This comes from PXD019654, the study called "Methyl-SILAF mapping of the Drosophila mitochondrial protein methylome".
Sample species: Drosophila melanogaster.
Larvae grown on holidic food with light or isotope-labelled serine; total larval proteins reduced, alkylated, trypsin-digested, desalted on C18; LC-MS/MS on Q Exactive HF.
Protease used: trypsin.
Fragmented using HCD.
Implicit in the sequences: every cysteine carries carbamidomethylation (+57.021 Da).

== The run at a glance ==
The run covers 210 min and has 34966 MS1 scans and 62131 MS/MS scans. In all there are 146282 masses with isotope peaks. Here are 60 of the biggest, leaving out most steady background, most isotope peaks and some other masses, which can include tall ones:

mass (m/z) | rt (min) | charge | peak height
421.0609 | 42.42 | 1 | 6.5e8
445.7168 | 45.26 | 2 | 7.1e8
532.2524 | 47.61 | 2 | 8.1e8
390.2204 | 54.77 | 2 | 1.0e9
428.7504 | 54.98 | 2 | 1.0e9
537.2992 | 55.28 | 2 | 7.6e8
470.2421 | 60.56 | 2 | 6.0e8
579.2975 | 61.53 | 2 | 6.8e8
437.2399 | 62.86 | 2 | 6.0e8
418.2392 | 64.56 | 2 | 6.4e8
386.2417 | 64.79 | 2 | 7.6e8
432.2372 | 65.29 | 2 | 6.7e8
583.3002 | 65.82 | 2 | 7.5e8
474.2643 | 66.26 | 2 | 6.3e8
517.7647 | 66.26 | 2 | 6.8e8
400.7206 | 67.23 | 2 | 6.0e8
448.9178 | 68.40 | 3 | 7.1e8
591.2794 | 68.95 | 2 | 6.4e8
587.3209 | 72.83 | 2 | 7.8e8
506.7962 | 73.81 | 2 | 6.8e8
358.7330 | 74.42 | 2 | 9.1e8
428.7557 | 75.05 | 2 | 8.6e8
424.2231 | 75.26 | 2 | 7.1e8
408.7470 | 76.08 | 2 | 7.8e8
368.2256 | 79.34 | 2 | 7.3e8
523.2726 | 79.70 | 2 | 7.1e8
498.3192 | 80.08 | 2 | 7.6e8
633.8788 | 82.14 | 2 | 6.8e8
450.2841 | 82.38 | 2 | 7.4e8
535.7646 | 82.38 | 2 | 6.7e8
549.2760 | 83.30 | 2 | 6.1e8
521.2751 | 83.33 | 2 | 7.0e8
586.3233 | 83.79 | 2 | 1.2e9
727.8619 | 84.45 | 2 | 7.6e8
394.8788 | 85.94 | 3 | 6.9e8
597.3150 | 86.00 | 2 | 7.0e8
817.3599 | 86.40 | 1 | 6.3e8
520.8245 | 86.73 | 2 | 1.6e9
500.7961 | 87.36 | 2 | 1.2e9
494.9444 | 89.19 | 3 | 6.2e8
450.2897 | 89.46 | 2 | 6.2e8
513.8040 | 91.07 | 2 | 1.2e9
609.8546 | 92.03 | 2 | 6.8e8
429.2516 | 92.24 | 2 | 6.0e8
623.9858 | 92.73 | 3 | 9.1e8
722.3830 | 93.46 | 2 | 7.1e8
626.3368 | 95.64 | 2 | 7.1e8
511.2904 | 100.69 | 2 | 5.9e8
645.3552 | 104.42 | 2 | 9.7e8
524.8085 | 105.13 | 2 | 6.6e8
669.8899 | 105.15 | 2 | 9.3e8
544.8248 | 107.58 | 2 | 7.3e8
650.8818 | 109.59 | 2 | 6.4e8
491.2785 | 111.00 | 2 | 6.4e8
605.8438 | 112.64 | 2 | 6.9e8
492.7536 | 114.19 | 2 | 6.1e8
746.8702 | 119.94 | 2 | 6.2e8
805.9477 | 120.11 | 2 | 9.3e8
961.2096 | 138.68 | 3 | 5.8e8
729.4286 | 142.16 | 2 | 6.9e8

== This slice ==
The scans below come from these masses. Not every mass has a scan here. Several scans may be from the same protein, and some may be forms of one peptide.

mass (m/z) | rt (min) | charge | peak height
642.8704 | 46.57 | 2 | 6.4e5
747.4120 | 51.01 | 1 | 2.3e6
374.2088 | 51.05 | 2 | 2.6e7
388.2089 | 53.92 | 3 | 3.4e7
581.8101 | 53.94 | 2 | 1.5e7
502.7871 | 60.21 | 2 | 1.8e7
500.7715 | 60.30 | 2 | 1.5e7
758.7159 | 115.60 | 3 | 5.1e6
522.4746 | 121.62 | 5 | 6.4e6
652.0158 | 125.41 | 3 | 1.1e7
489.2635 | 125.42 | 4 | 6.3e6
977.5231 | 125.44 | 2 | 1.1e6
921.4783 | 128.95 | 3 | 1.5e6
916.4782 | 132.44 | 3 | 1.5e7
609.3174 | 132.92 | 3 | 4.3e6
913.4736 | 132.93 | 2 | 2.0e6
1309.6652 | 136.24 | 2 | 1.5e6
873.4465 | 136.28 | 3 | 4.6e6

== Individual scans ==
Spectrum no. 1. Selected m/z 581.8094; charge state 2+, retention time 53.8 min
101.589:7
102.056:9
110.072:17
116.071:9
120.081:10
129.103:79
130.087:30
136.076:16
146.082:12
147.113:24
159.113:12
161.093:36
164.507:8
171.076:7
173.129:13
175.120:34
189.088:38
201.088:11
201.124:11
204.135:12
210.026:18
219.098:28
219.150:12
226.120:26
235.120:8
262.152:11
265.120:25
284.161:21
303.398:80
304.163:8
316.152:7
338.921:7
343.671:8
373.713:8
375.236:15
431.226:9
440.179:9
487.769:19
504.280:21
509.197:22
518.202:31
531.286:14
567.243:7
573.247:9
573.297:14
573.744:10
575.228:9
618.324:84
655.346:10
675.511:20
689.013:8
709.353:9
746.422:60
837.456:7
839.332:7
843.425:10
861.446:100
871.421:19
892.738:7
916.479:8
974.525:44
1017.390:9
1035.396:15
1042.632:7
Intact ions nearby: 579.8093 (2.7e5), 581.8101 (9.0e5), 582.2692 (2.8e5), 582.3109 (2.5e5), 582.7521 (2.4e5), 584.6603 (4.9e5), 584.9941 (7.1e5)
Annotated peaks: 861.45 [y7], 618.32 [y5], 746.42 [y6], 974.53 [y8], 189.09 [b2], 161.09 [a2], 175.12 [y1], 504.28 [y4], 284.16 [b3-H2O], 487.77 [y8++], 375.24 [y3], 531.29 [y9++], 573.30 [precursor-NH3++], 173.13 [internal SL-CO], 262.15 [y2], 201.12 [internal SL], 431.23 [y7++], 102.06 [imm(E)], 373.71 [y6++], 171.08 [b2-H2O], 316.15 [internal SLD]
Proposed peptides:
  TSLDKNELSR | firm
Source protein: AFG3 like matrix AAA peptidase subunit 2, isoform A (Afg3l2, Q8T4G5)

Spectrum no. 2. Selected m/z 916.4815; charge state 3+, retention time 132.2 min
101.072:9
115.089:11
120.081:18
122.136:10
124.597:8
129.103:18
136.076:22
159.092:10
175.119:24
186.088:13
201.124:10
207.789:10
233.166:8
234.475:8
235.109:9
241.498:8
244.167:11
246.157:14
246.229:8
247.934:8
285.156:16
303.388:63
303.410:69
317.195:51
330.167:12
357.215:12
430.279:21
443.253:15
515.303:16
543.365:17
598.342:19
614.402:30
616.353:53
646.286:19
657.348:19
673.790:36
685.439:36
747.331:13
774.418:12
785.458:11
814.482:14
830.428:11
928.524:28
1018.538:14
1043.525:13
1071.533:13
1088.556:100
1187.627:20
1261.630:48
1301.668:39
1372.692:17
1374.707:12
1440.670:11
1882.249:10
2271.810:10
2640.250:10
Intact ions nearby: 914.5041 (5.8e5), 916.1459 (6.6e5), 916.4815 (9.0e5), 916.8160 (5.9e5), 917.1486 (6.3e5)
Annotated peaks: 1088.56 [y10], 616.35 [b6], 317.20 [y3], 1261.63 [b13], 1301.67 [y12], 685.44 [y7], 614.40 [y6], 928.52 [y9], 175.12 [y1], 430.28 [y4], 1187.63 [y11], 598.34 [b6-H2O], 120.08 [imm(F)], 543.37 [y5], 515.30 [b5], 285.16 [internal ANV], 246.16 [y2], 814.48 [y8], 1018.54 [b10], 1071.53 [y10-NH3], 186.09 [internal AN], 1374.71 [b14], 357.22 [internal AALT]
Proposed peptides:
  KMAALTPGFTGADIANVCNEAALIAAR via the M+1 peak | firm
Source protein: AFG3 like matrix AAA peptidase subunit 2, isoform A (Afg3l2, Q8T4G5)

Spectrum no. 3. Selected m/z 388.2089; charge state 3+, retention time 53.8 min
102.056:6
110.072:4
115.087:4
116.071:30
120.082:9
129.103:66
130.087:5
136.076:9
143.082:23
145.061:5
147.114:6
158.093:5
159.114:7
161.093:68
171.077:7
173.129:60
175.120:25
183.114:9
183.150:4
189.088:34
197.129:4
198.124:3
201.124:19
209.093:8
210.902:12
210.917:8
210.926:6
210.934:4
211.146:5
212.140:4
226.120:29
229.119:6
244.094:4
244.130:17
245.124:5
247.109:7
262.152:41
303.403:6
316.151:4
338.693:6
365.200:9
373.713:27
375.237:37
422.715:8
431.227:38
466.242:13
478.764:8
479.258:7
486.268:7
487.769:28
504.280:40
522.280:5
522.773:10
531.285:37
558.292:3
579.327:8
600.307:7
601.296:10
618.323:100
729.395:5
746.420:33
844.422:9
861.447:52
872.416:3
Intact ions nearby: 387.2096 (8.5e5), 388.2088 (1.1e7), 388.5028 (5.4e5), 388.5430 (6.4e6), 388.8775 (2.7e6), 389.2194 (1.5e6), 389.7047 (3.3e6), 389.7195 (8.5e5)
The same neutral mass as scan 1, in a different charge state and at about the same time. Shared peaks include that scan's y4, y5, y6, y6++, y7, y7++, y8++ and y9++.
Annotated peaks: 618.32 [y5], 161.09 [a2], 173.13 [internal SL-CO], 861.45 [y7], 262.15 [y2], 504.28 [y4], 431.23 [y7++], 531.29 [y9++], 375.24 [y3], 189.09 [b2], 746.42 [y6], 487.77 [y8++], 373.71 [y6++], 175.12 [y1], 201.12 [internal SL], 244.13 [y4-NH3++], 522.77 [y9-NH3++], 601.30 [y5-NH3], 365.20 [y6-NH3++], 183.11 [internal SL-H2O], 844.42 [y7-NH3], 478.76 [y8-H2O++], 422.72 [y7-NH3++], 479.26 [y8-NH3++], 486.27 [y4-H2O], 600.31 [y5-H2O], 171.08 [b2-H2O], 229.12 [internal LD], 102.06 [imm(E)], 158.09 [y1-NH3], 729.40 [y6-NH3], 245.12 [y2-NH3], 522.28 [y9-H2O++], 244.09 [internal NE], 316.15 [internal SLD]
Proposed peptides:
  TSLDKNELSR | firm
Source protein: AFG3 like matrix AAA peptidase subunit 2, isoform A (Afg3l2, Q8T4G5)

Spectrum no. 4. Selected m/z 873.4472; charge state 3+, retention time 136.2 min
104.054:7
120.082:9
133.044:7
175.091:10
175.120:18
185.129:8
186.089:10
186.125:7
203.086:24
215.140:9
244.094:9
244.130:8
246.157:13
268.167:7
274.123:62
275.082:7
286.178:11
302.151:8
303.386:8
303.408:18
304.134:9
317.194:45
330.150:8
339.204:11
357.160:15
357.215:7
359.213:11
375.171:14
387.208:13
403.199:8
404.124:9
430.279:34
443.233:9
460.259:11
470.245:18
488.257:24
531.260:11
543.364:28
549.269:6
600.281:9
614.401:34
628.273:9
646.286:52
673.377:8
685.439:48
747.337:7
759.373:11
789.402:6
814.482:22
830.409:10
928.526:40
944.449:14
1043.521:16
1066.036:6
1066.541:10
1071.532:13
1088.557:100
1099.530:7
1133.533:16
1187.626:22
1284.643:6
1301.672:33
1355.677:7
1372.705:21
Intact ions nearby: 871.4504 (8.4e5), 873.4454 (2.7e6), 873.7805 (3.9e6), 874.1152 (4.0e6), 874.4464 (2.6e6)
Annotated peaks: 1088.56 [y10], 274.12 [b3], 685.44 [y7], 317.19 [y3], 928.53 [y9], 614.40 [y6], 430.28 [y4], 1301.67 [y12], 543.36 [y5], 488.26 [b5], 203.09 [b2], 814.48 [y8], 1187.63 [y11], 1372.71 [y13], 470.25 [b5-H2O], 175.12 [y1], 1133.53 [b12], 387.21 [b4], 1071.53 [y10-NH3], 246.16 [y2], 286.18 [internal ALT], 531.26 [internal PGFTGA], 359.21 [a4], 460.26 [a5], 1066.54 [y21++ isotope], 175.09 [a2], 186.09 [internal AN], 215.14 [internal LT], 120.08 [imm(F)], 244.09 [internal NE], 404.12 [internal CNE], 403.20 [internal TPGF], 185.13 [internal AL], 302.15 [internal PGF], 268.17 [internal ALT-H2O], 357.22 [internal AALT], 104.05 [imm(M)], 133.04 [imm(C(cam))], 275.08 [internal CN], 1355.68 [y13-NH3], 1066.04 [y21++], 789.40 [b8], 1284.64 [y12-NH3]
Proposed peptides:
  MAALTPGFTGADIANVCNEAALIAAR | firm
Source protein: AFG3 like matrix AAA peptidase subunit 2, isoform A (Afg3l2, Q8T4G5)

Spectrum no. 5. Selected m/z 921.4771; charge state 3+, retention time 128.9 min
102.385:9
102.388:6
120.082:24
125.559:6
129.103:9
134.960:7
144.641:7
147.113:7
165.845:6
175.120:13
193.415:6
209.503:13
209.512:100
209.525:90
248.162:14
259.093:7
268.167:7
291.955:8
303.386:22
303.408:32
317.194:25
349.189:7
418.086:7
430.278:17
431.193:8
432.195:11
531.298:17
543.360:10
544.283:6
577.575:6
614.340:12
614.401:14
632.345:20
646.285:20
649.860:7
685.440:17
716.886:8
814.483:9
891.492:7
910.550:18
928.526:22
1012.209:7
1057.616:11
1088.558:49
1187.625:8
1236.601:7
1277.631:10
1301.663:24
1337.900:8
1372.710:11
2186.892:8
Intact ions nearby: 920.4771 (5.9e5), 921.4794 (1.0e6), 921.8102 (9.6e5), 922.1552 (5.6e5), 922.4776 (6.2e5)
Compared with scan 4, the neutral mass is about 144.09 Da heavier. The peaks in common include scan 4's y6, y7, y8, y9, y10, y11, y12 and y13. Shifted by that mass: that scan's b4 to 531.30 (b5 here), b5 to 632.35 (b6 here), b12 to 1277.63 (b13 here).
Annotated peaks: 1088.56 [y10], 317.19 [y3], 1301.66 [y12], 120.08 [imm(F)], 928.53 [y9], 632.35 [b6], 685.44 [y7], 430.28 [y4], 531.30 [b5], 614.40 [y6], 175.12 [y1], 614.34 [b6-H2O], 1372.71 [y13], 1277.63 [b13], 543.36 [y5], 814.48 [y8], 1187.63 [y11]
Proposed peptides:
  KM[+15.9949]AALTPGFTGADIANVCNEAALIAAR | firm
Source protein: AFG3 like matrix AAA peptidase subunit 2, isoform A (Afg3l2, Q8T4G5)

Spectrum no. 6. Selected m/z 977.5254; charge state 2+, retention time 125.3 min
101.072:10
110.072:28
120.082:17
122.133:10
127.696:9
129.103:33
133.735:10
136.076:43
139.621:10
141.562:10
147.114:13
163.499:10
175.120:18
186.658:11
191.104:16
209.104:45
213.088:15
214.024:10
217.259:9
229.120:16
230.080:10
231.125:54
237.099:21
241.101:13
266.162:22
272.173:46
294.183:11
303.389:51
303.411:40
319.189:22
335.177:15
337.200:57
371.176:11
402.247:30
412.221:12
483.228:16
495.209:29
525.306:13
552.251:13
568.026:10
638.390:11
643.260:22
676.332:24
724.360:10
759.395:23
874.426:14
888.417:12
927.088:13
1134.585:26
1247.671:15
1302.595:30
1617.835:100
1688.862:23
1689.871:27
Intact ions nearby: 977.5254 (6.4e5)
Annotated peaks: 1617.84 [y14], 337.20 [b3], 402.25 [y4], 110.07 [imm(H)], 1689.87 [y15 isotope], 1134.59 [y10], 1688.86 [y15], 759.40 [y7], 319.19 [b3-H2O], 266.16 [b2], 175.12 [y1], 120.08 [imm(F)], 1247.67 [y11], 874.43 [y8], 371.18 [internal PCI]
Proposed peptides:
  KHAPCILFIDEIDAVGR | good
Source protein: AFG3 like matrix AAA peptidase subunit 2, isoform A (Afg3l2, Q8T4G5)

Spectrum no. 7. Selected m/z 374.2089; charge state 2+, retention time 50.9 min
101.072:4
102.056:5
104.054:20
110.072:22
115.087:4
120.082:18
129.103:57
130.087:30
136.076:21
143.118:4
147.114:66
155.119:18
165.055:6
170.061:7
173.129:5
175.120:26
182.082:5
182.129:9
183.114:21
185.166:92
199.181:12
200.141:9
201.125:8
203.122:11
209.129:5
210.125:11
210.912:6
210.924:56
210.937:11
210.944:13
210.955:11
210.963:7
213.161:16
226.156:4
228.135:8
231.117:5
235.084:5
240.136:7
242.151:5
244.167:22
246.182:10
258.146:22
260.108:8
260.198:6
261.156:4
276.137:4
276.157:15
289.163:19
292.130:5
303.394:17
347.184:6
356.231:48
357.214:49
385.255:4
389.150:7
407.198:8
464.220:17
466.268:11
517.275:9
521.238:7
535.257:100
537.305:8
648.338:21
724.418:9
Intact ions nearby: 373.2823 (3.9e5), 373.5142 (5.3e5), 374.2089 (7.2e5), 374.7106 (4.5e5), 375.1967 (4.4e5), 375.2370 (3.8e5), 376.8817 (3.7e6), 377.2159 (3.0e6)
Annotated peaks: 535.26 [y5], 185.17 [a2], 147.11 [y1], 129.10 [y1-H2O], 130.09 [y1-NH3], 258.15 [y2-H2O], 648.34 [y6], 104.05 [imm(M)], 464.22 [y4], 213.16 [b2], 276.16 [y2], 407.20 [y3], 260.11 [internal AGM], 389.15 [internal AGME], 102.06 [imm(E)], 242.15 [internal IAG]
Proposed peptides:
  VIAGMEK | firm
Source protein: AFG3 like matrix AAA peptidase subunit 2, isoform A (Afg3l2, Q8T4G5)

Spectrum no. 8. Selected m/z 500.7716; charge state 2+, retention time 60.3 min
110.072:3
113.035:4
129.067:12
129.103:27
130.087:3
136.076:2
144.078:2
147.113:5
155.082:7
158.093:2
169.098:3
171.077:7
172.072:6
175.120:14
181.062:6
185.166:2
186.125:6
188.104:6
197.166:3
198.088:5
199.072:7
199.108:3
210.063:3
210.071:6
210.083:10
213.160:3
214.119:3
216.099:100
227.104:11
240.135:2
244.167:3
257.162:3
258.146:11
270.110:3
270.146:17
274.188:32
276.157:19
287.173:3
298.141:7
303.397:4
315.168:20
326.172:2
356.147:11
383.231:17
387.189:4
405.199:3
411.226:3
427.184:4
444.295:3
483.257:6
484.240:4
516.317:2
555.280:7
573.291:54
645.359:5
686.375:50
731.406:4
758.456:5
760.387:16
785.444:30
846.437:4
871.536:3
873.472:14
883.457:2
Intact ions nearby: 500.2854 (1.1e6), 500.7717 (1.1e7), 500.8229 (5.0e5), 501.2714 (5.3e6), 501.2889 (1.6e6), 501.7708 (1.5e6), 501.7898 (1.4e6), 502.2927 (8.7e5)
Annotated peaks: 216.10 [b2], 573.29 [y5], 686.38 [y6], 785.44 [y7], 129.10 [y1-H2O], 315.17 [b3], 276.16 [y2], 356.15 [internal PEE], 227.10 [internal PE], 258.15 [y2-H2O], 555.28 [y5-H2O], 199.07 [b2-NH3], 298.14 [b3-NH3], 188.10 [a2], 186.13 [internal NV-CO], 198.09 [b2-H2O], 147.11 [y1], 484.24 [y4-H2O], 387.19 [y3-H2O], 427.18 [internal APEE], 405.20 [y3], 169.10 [internal AP], 199.11 [internal PE-CO], 411.23 [b4-NH3], 214.12 [internal NV], 213.16 [internal VL], 130.09 [y1-NH3], 287.17 [a3], 185.17 [internal VL-CO]
Proposed peptides:
  TNVLAPEEK | firm
Source protein: AFG3 like matrix AAA peptidase subunit 2, isoform A (Afg3l2, Q8T4G5)
Another precursor seems to contribute: KLDEVIER (2+), giving 175.12 [y1], 516.32 [y4], 645.36 [y5], 760.39 [y6], 873.47 [y7]

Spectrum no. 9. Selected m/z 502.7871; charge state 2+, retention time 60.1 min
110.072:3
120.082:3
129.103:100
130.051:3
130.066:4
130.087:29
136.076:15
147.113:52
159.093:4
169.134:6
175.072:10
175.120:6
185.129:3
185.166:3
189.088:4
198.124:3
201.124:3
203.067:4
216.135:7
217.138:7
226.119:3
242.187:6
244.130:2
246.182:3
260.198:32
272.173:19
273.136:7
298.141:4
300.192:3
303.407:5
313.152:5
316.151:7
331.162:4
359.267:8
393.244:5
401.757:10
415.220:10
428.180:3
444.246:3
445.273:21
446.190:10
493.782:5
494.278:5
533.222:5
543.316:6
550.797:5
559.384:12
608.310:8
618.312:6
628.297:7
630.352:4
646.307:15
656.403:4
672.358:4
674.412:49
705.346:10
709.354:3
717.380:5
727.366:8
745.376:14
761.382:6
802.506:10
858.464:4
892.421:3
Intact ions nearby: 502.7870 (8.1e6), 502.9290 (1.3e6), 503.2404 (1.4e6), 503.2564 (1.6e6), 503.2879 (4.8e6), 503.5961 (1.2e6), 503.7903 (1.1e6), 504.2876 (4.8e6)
Annotated peaks: 129.10 [y1-H2O], 147.11 [y1], 674.41 [y6], 260.20 [y2], 130.09 [y1-NH3], 445.27 [y8++], 646.31 [b6], 745.38 [b7], 559.38 [y5], 401.76 [y7++], 415.22 [internal DSIV], 446.19 [b4], 175.07 [a2], 802.51 [y7], 359.27 [y3], 727.37 [b7-H2O], 216.14 [internal SK], 316.15 [internal DSI], 628.30 [b6-H2O], 618.31 [a6], 242.19 [y2-H2O], 393.24 [y7-NH3++], 494.28 [precursor-NH3++], 313.15 [b3-H2O], 493.78 [precursor-H2O++], 717.38 [a7], 533.22 [b5], 331.16 [b3], 298.14 [internal DSI-H2O], 203.07 [b2], 656.40 [y6-H2O], 858.46 [b8], 300.19 [internal SIV], 428.18 [b4-H2O], 444.25 [internal KDSI], 201.12 [internal SI], 198.12 [internal SK-H2O], 244.13 [internal KD]
Proposed peptides:
  DSKDSIVLK | firm
Source protein: AFG3 like matrix AAA peptidase subunit 2, isoform A (Afg3l2, Q8T4G5)

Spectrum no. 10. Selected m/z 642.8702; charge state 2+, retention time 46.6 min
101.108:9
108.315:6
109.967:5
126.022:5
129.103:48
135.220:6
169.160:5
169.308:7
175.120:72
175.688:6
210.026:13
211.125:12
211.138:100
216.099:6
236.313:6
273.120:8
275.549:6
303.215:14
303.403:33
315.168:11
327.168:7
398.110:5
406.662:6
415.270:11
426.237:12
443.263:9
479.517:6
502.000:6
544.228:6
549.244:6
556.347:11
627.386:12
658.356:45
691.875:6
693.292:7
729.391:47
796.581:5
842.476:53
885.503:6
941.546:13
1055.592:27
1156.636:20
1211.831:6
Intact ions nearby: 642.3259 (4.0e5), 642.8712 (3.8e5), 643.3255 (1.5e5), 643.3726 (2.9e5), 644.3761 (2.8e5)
Annotated peaks: 175.12 [y1], 842.48 [y7], 729.39 [y6], 658.36 [y5], 1055.59 [y9], 1156.64 [y10], 303.22 [y2], 941.55 [y8], 426.24 [b4-NH3], 627.39 [b6], 556.35 [b5], 415.27 [a4], 315.17 [internal TNV], 101.11 [a1], 443.26 [b4], 327.17 [b3-NH3], 216.10 [internal TN]
Proposed peptides:
  KTNVLAPEEKR | firm
Source protein: AFG3 like matrix AAA peptidase subunit 2, isoform A (Afg3l2, Q8T4G5)

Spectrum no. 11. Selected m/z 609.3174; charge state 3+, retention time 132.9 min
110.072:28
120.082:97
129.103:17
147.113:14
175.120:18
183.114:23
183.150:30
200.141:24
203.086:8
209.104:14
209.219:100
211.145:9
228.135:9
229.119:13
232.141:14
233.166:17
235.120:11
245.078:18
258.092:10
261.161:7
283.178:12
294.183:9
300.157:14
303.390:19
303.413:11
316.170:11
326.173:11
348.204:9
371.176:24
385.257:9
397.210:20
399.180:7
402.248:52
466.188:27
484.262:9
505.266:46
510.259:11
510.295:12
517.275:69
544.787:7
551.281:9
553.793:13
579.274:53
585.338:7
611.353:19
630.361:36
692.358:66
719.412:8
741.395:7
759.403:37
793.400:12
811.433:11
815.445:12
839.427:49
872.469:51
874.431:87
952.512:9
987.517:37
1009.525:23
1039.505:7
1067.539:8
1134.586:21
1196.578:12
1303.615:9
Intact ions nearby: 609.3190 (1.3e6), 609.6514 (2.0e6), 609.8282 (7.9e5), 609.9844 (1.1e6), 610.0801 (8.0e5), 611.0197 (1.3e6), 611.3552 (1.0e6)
Against scan 6, the neutral mass is about 128.11 Da lighter. Recurring here: scan 6's y1, y4, y7, y8 and y10.
Annotated peaks: 120.08 [imm(F)], 874.43 [y8], 517.28 [y5], 692.36 [b6], 579.27 [b5], 402.25 [y4], 839.43 [b7], 987.52 [y9], 759.40 [y7], 630.36 [y6], 110.07 [imm(H)], 466.19 [b4], 371.18 [internal PCI], 1134.59 [y10], 245.08 [internal DE], 175.12 [y1], 233.17 [internal LF-CO], 232.14 [y2], 209.10 [b2], 300.16 [internal IDA], 229.12 [internal ID], 1196.58 [b10], 811.43 [a7], 258.09 [internal PC], 484.26 [internal PCIL], 952.51 [b8], 228.14 [internal AVG], 551.28 [a5], 1067.54 [b9], 261.16 [internal LF], 741.40 [y7-H2O]
Proposed peptides:
  HAPCILFIDEIDAVGR | firm
Source protein: AFG3 like matrix AAA peptidase subunit 2, isoform A (Afg3l2, Q8T4G5)

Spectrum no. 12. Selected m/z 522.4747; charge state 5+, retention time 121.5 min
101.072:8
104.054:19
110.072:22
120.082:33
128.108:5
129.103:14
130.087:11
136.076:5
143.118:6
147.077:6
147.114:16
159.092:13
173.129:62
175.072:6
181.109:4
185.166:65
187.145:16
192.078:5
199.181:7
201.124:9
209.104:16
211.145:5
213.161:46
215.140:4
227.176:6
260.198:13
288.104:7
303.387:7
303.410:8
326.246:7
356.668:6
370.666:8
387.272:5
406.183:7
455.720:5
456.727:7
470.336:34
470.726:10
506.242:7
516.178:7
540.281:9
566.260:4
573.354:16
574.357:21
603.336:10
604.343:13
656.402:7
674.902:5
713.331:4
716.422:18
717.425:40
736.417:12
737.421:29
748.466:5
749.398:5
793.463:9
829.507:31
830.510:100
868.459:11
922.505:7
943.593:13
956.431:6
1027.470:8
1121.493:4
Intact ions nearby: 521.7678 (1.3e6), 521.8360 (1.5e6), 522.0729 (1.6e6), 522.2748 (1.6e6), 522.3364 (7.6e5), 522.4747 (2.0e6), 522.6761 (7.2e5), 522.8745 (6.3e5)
Annotated peaks: 173.13 [a2], 470.34 [y4], 120.08 [imm(F)], 110.07 [imm(H)], 187.15 [y3++], 147.11 [y1], 129.10 [y1-H2O], 159.09 [imm(W)], 260.20 [y2], 130.09 [y1-NH3], 470.73 [b9++], 793.46 [y7], 201.12 [b2], 656.40 [y6], 506.24 [b10++], 922.51 [y8]
Proposed peptides:
  TVAHHEAGHAVAGWFLEHADPLLK via the M+2 peak | good
Source protein: AFG3 like matrix AAA peptidase subunit 2, isoform A (Afg3l2, Q8T4G5)

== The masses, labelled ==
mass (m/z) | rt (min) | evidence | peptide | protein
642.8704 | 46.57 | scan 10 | KTNVLAPEEKR | Afg3l2
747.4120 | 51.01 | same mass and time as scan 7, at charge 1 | VIAGMEK | Afg3l2
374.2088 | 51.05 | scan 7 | VIAGMEK | Afg3l2
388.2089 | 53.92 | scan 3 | TSLDKNELSR | Afg3l2
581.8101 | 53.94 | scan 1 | TSLDKNELSR | Afg3l2
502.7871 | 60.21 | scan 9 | DSKDSIVLK | Afg3l2
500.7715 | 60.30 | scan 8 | TNVLAPEEK | Afg3l2
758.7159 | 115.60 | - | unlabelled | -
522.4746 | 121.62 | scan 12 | TVAHHEAGHAVAGWFLEHADPLLK via the M+2 peak | Afg3l2
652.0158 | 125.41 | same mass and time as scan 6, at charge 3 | KHAPCILFIDEIDAVGR | Afg3l2
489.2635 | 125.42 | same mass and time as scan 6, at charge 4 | KHAPCILFIDEIDAVGR | Afg3l2
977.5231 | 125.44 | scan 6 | KHAPCILFIDEIDAVGR | Afg3l2
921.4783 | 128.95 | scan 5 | KM[+15.9949]AALTPGFTGADIANVCNEAALIAAR | Afg3l2
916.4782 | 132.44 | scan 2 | KMAALTPGFTGADIANVCNEAALIAAR via the M+1 peak | Afg3l2
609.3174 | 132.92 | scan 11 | HAPCILFIDEIDAVGR | Afg3l2
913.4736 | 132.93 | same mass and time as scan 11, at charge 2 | HAPCILFIDEIDAVGR | Afg3l2
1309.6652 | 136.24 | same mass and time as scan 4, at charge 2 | MAALTPGFTGADIANVCNEAALIAAR | Afg3l2
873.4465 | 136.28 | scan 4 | MAALTPGFTGADIANVCNEAALIAAR | Afg3l2

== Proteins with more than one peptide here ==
- Scans 1, 2, 3, 4, 5, 6, 7, 8, 9, 10, 11 and 12: 10 peptides of AFG3 like matrix AAA peptidase subunit 2, isoform A (Afg3l2, Q8T4G5). These scans cover residues 418-434, 516-561 and 570-611 of its 826 residues.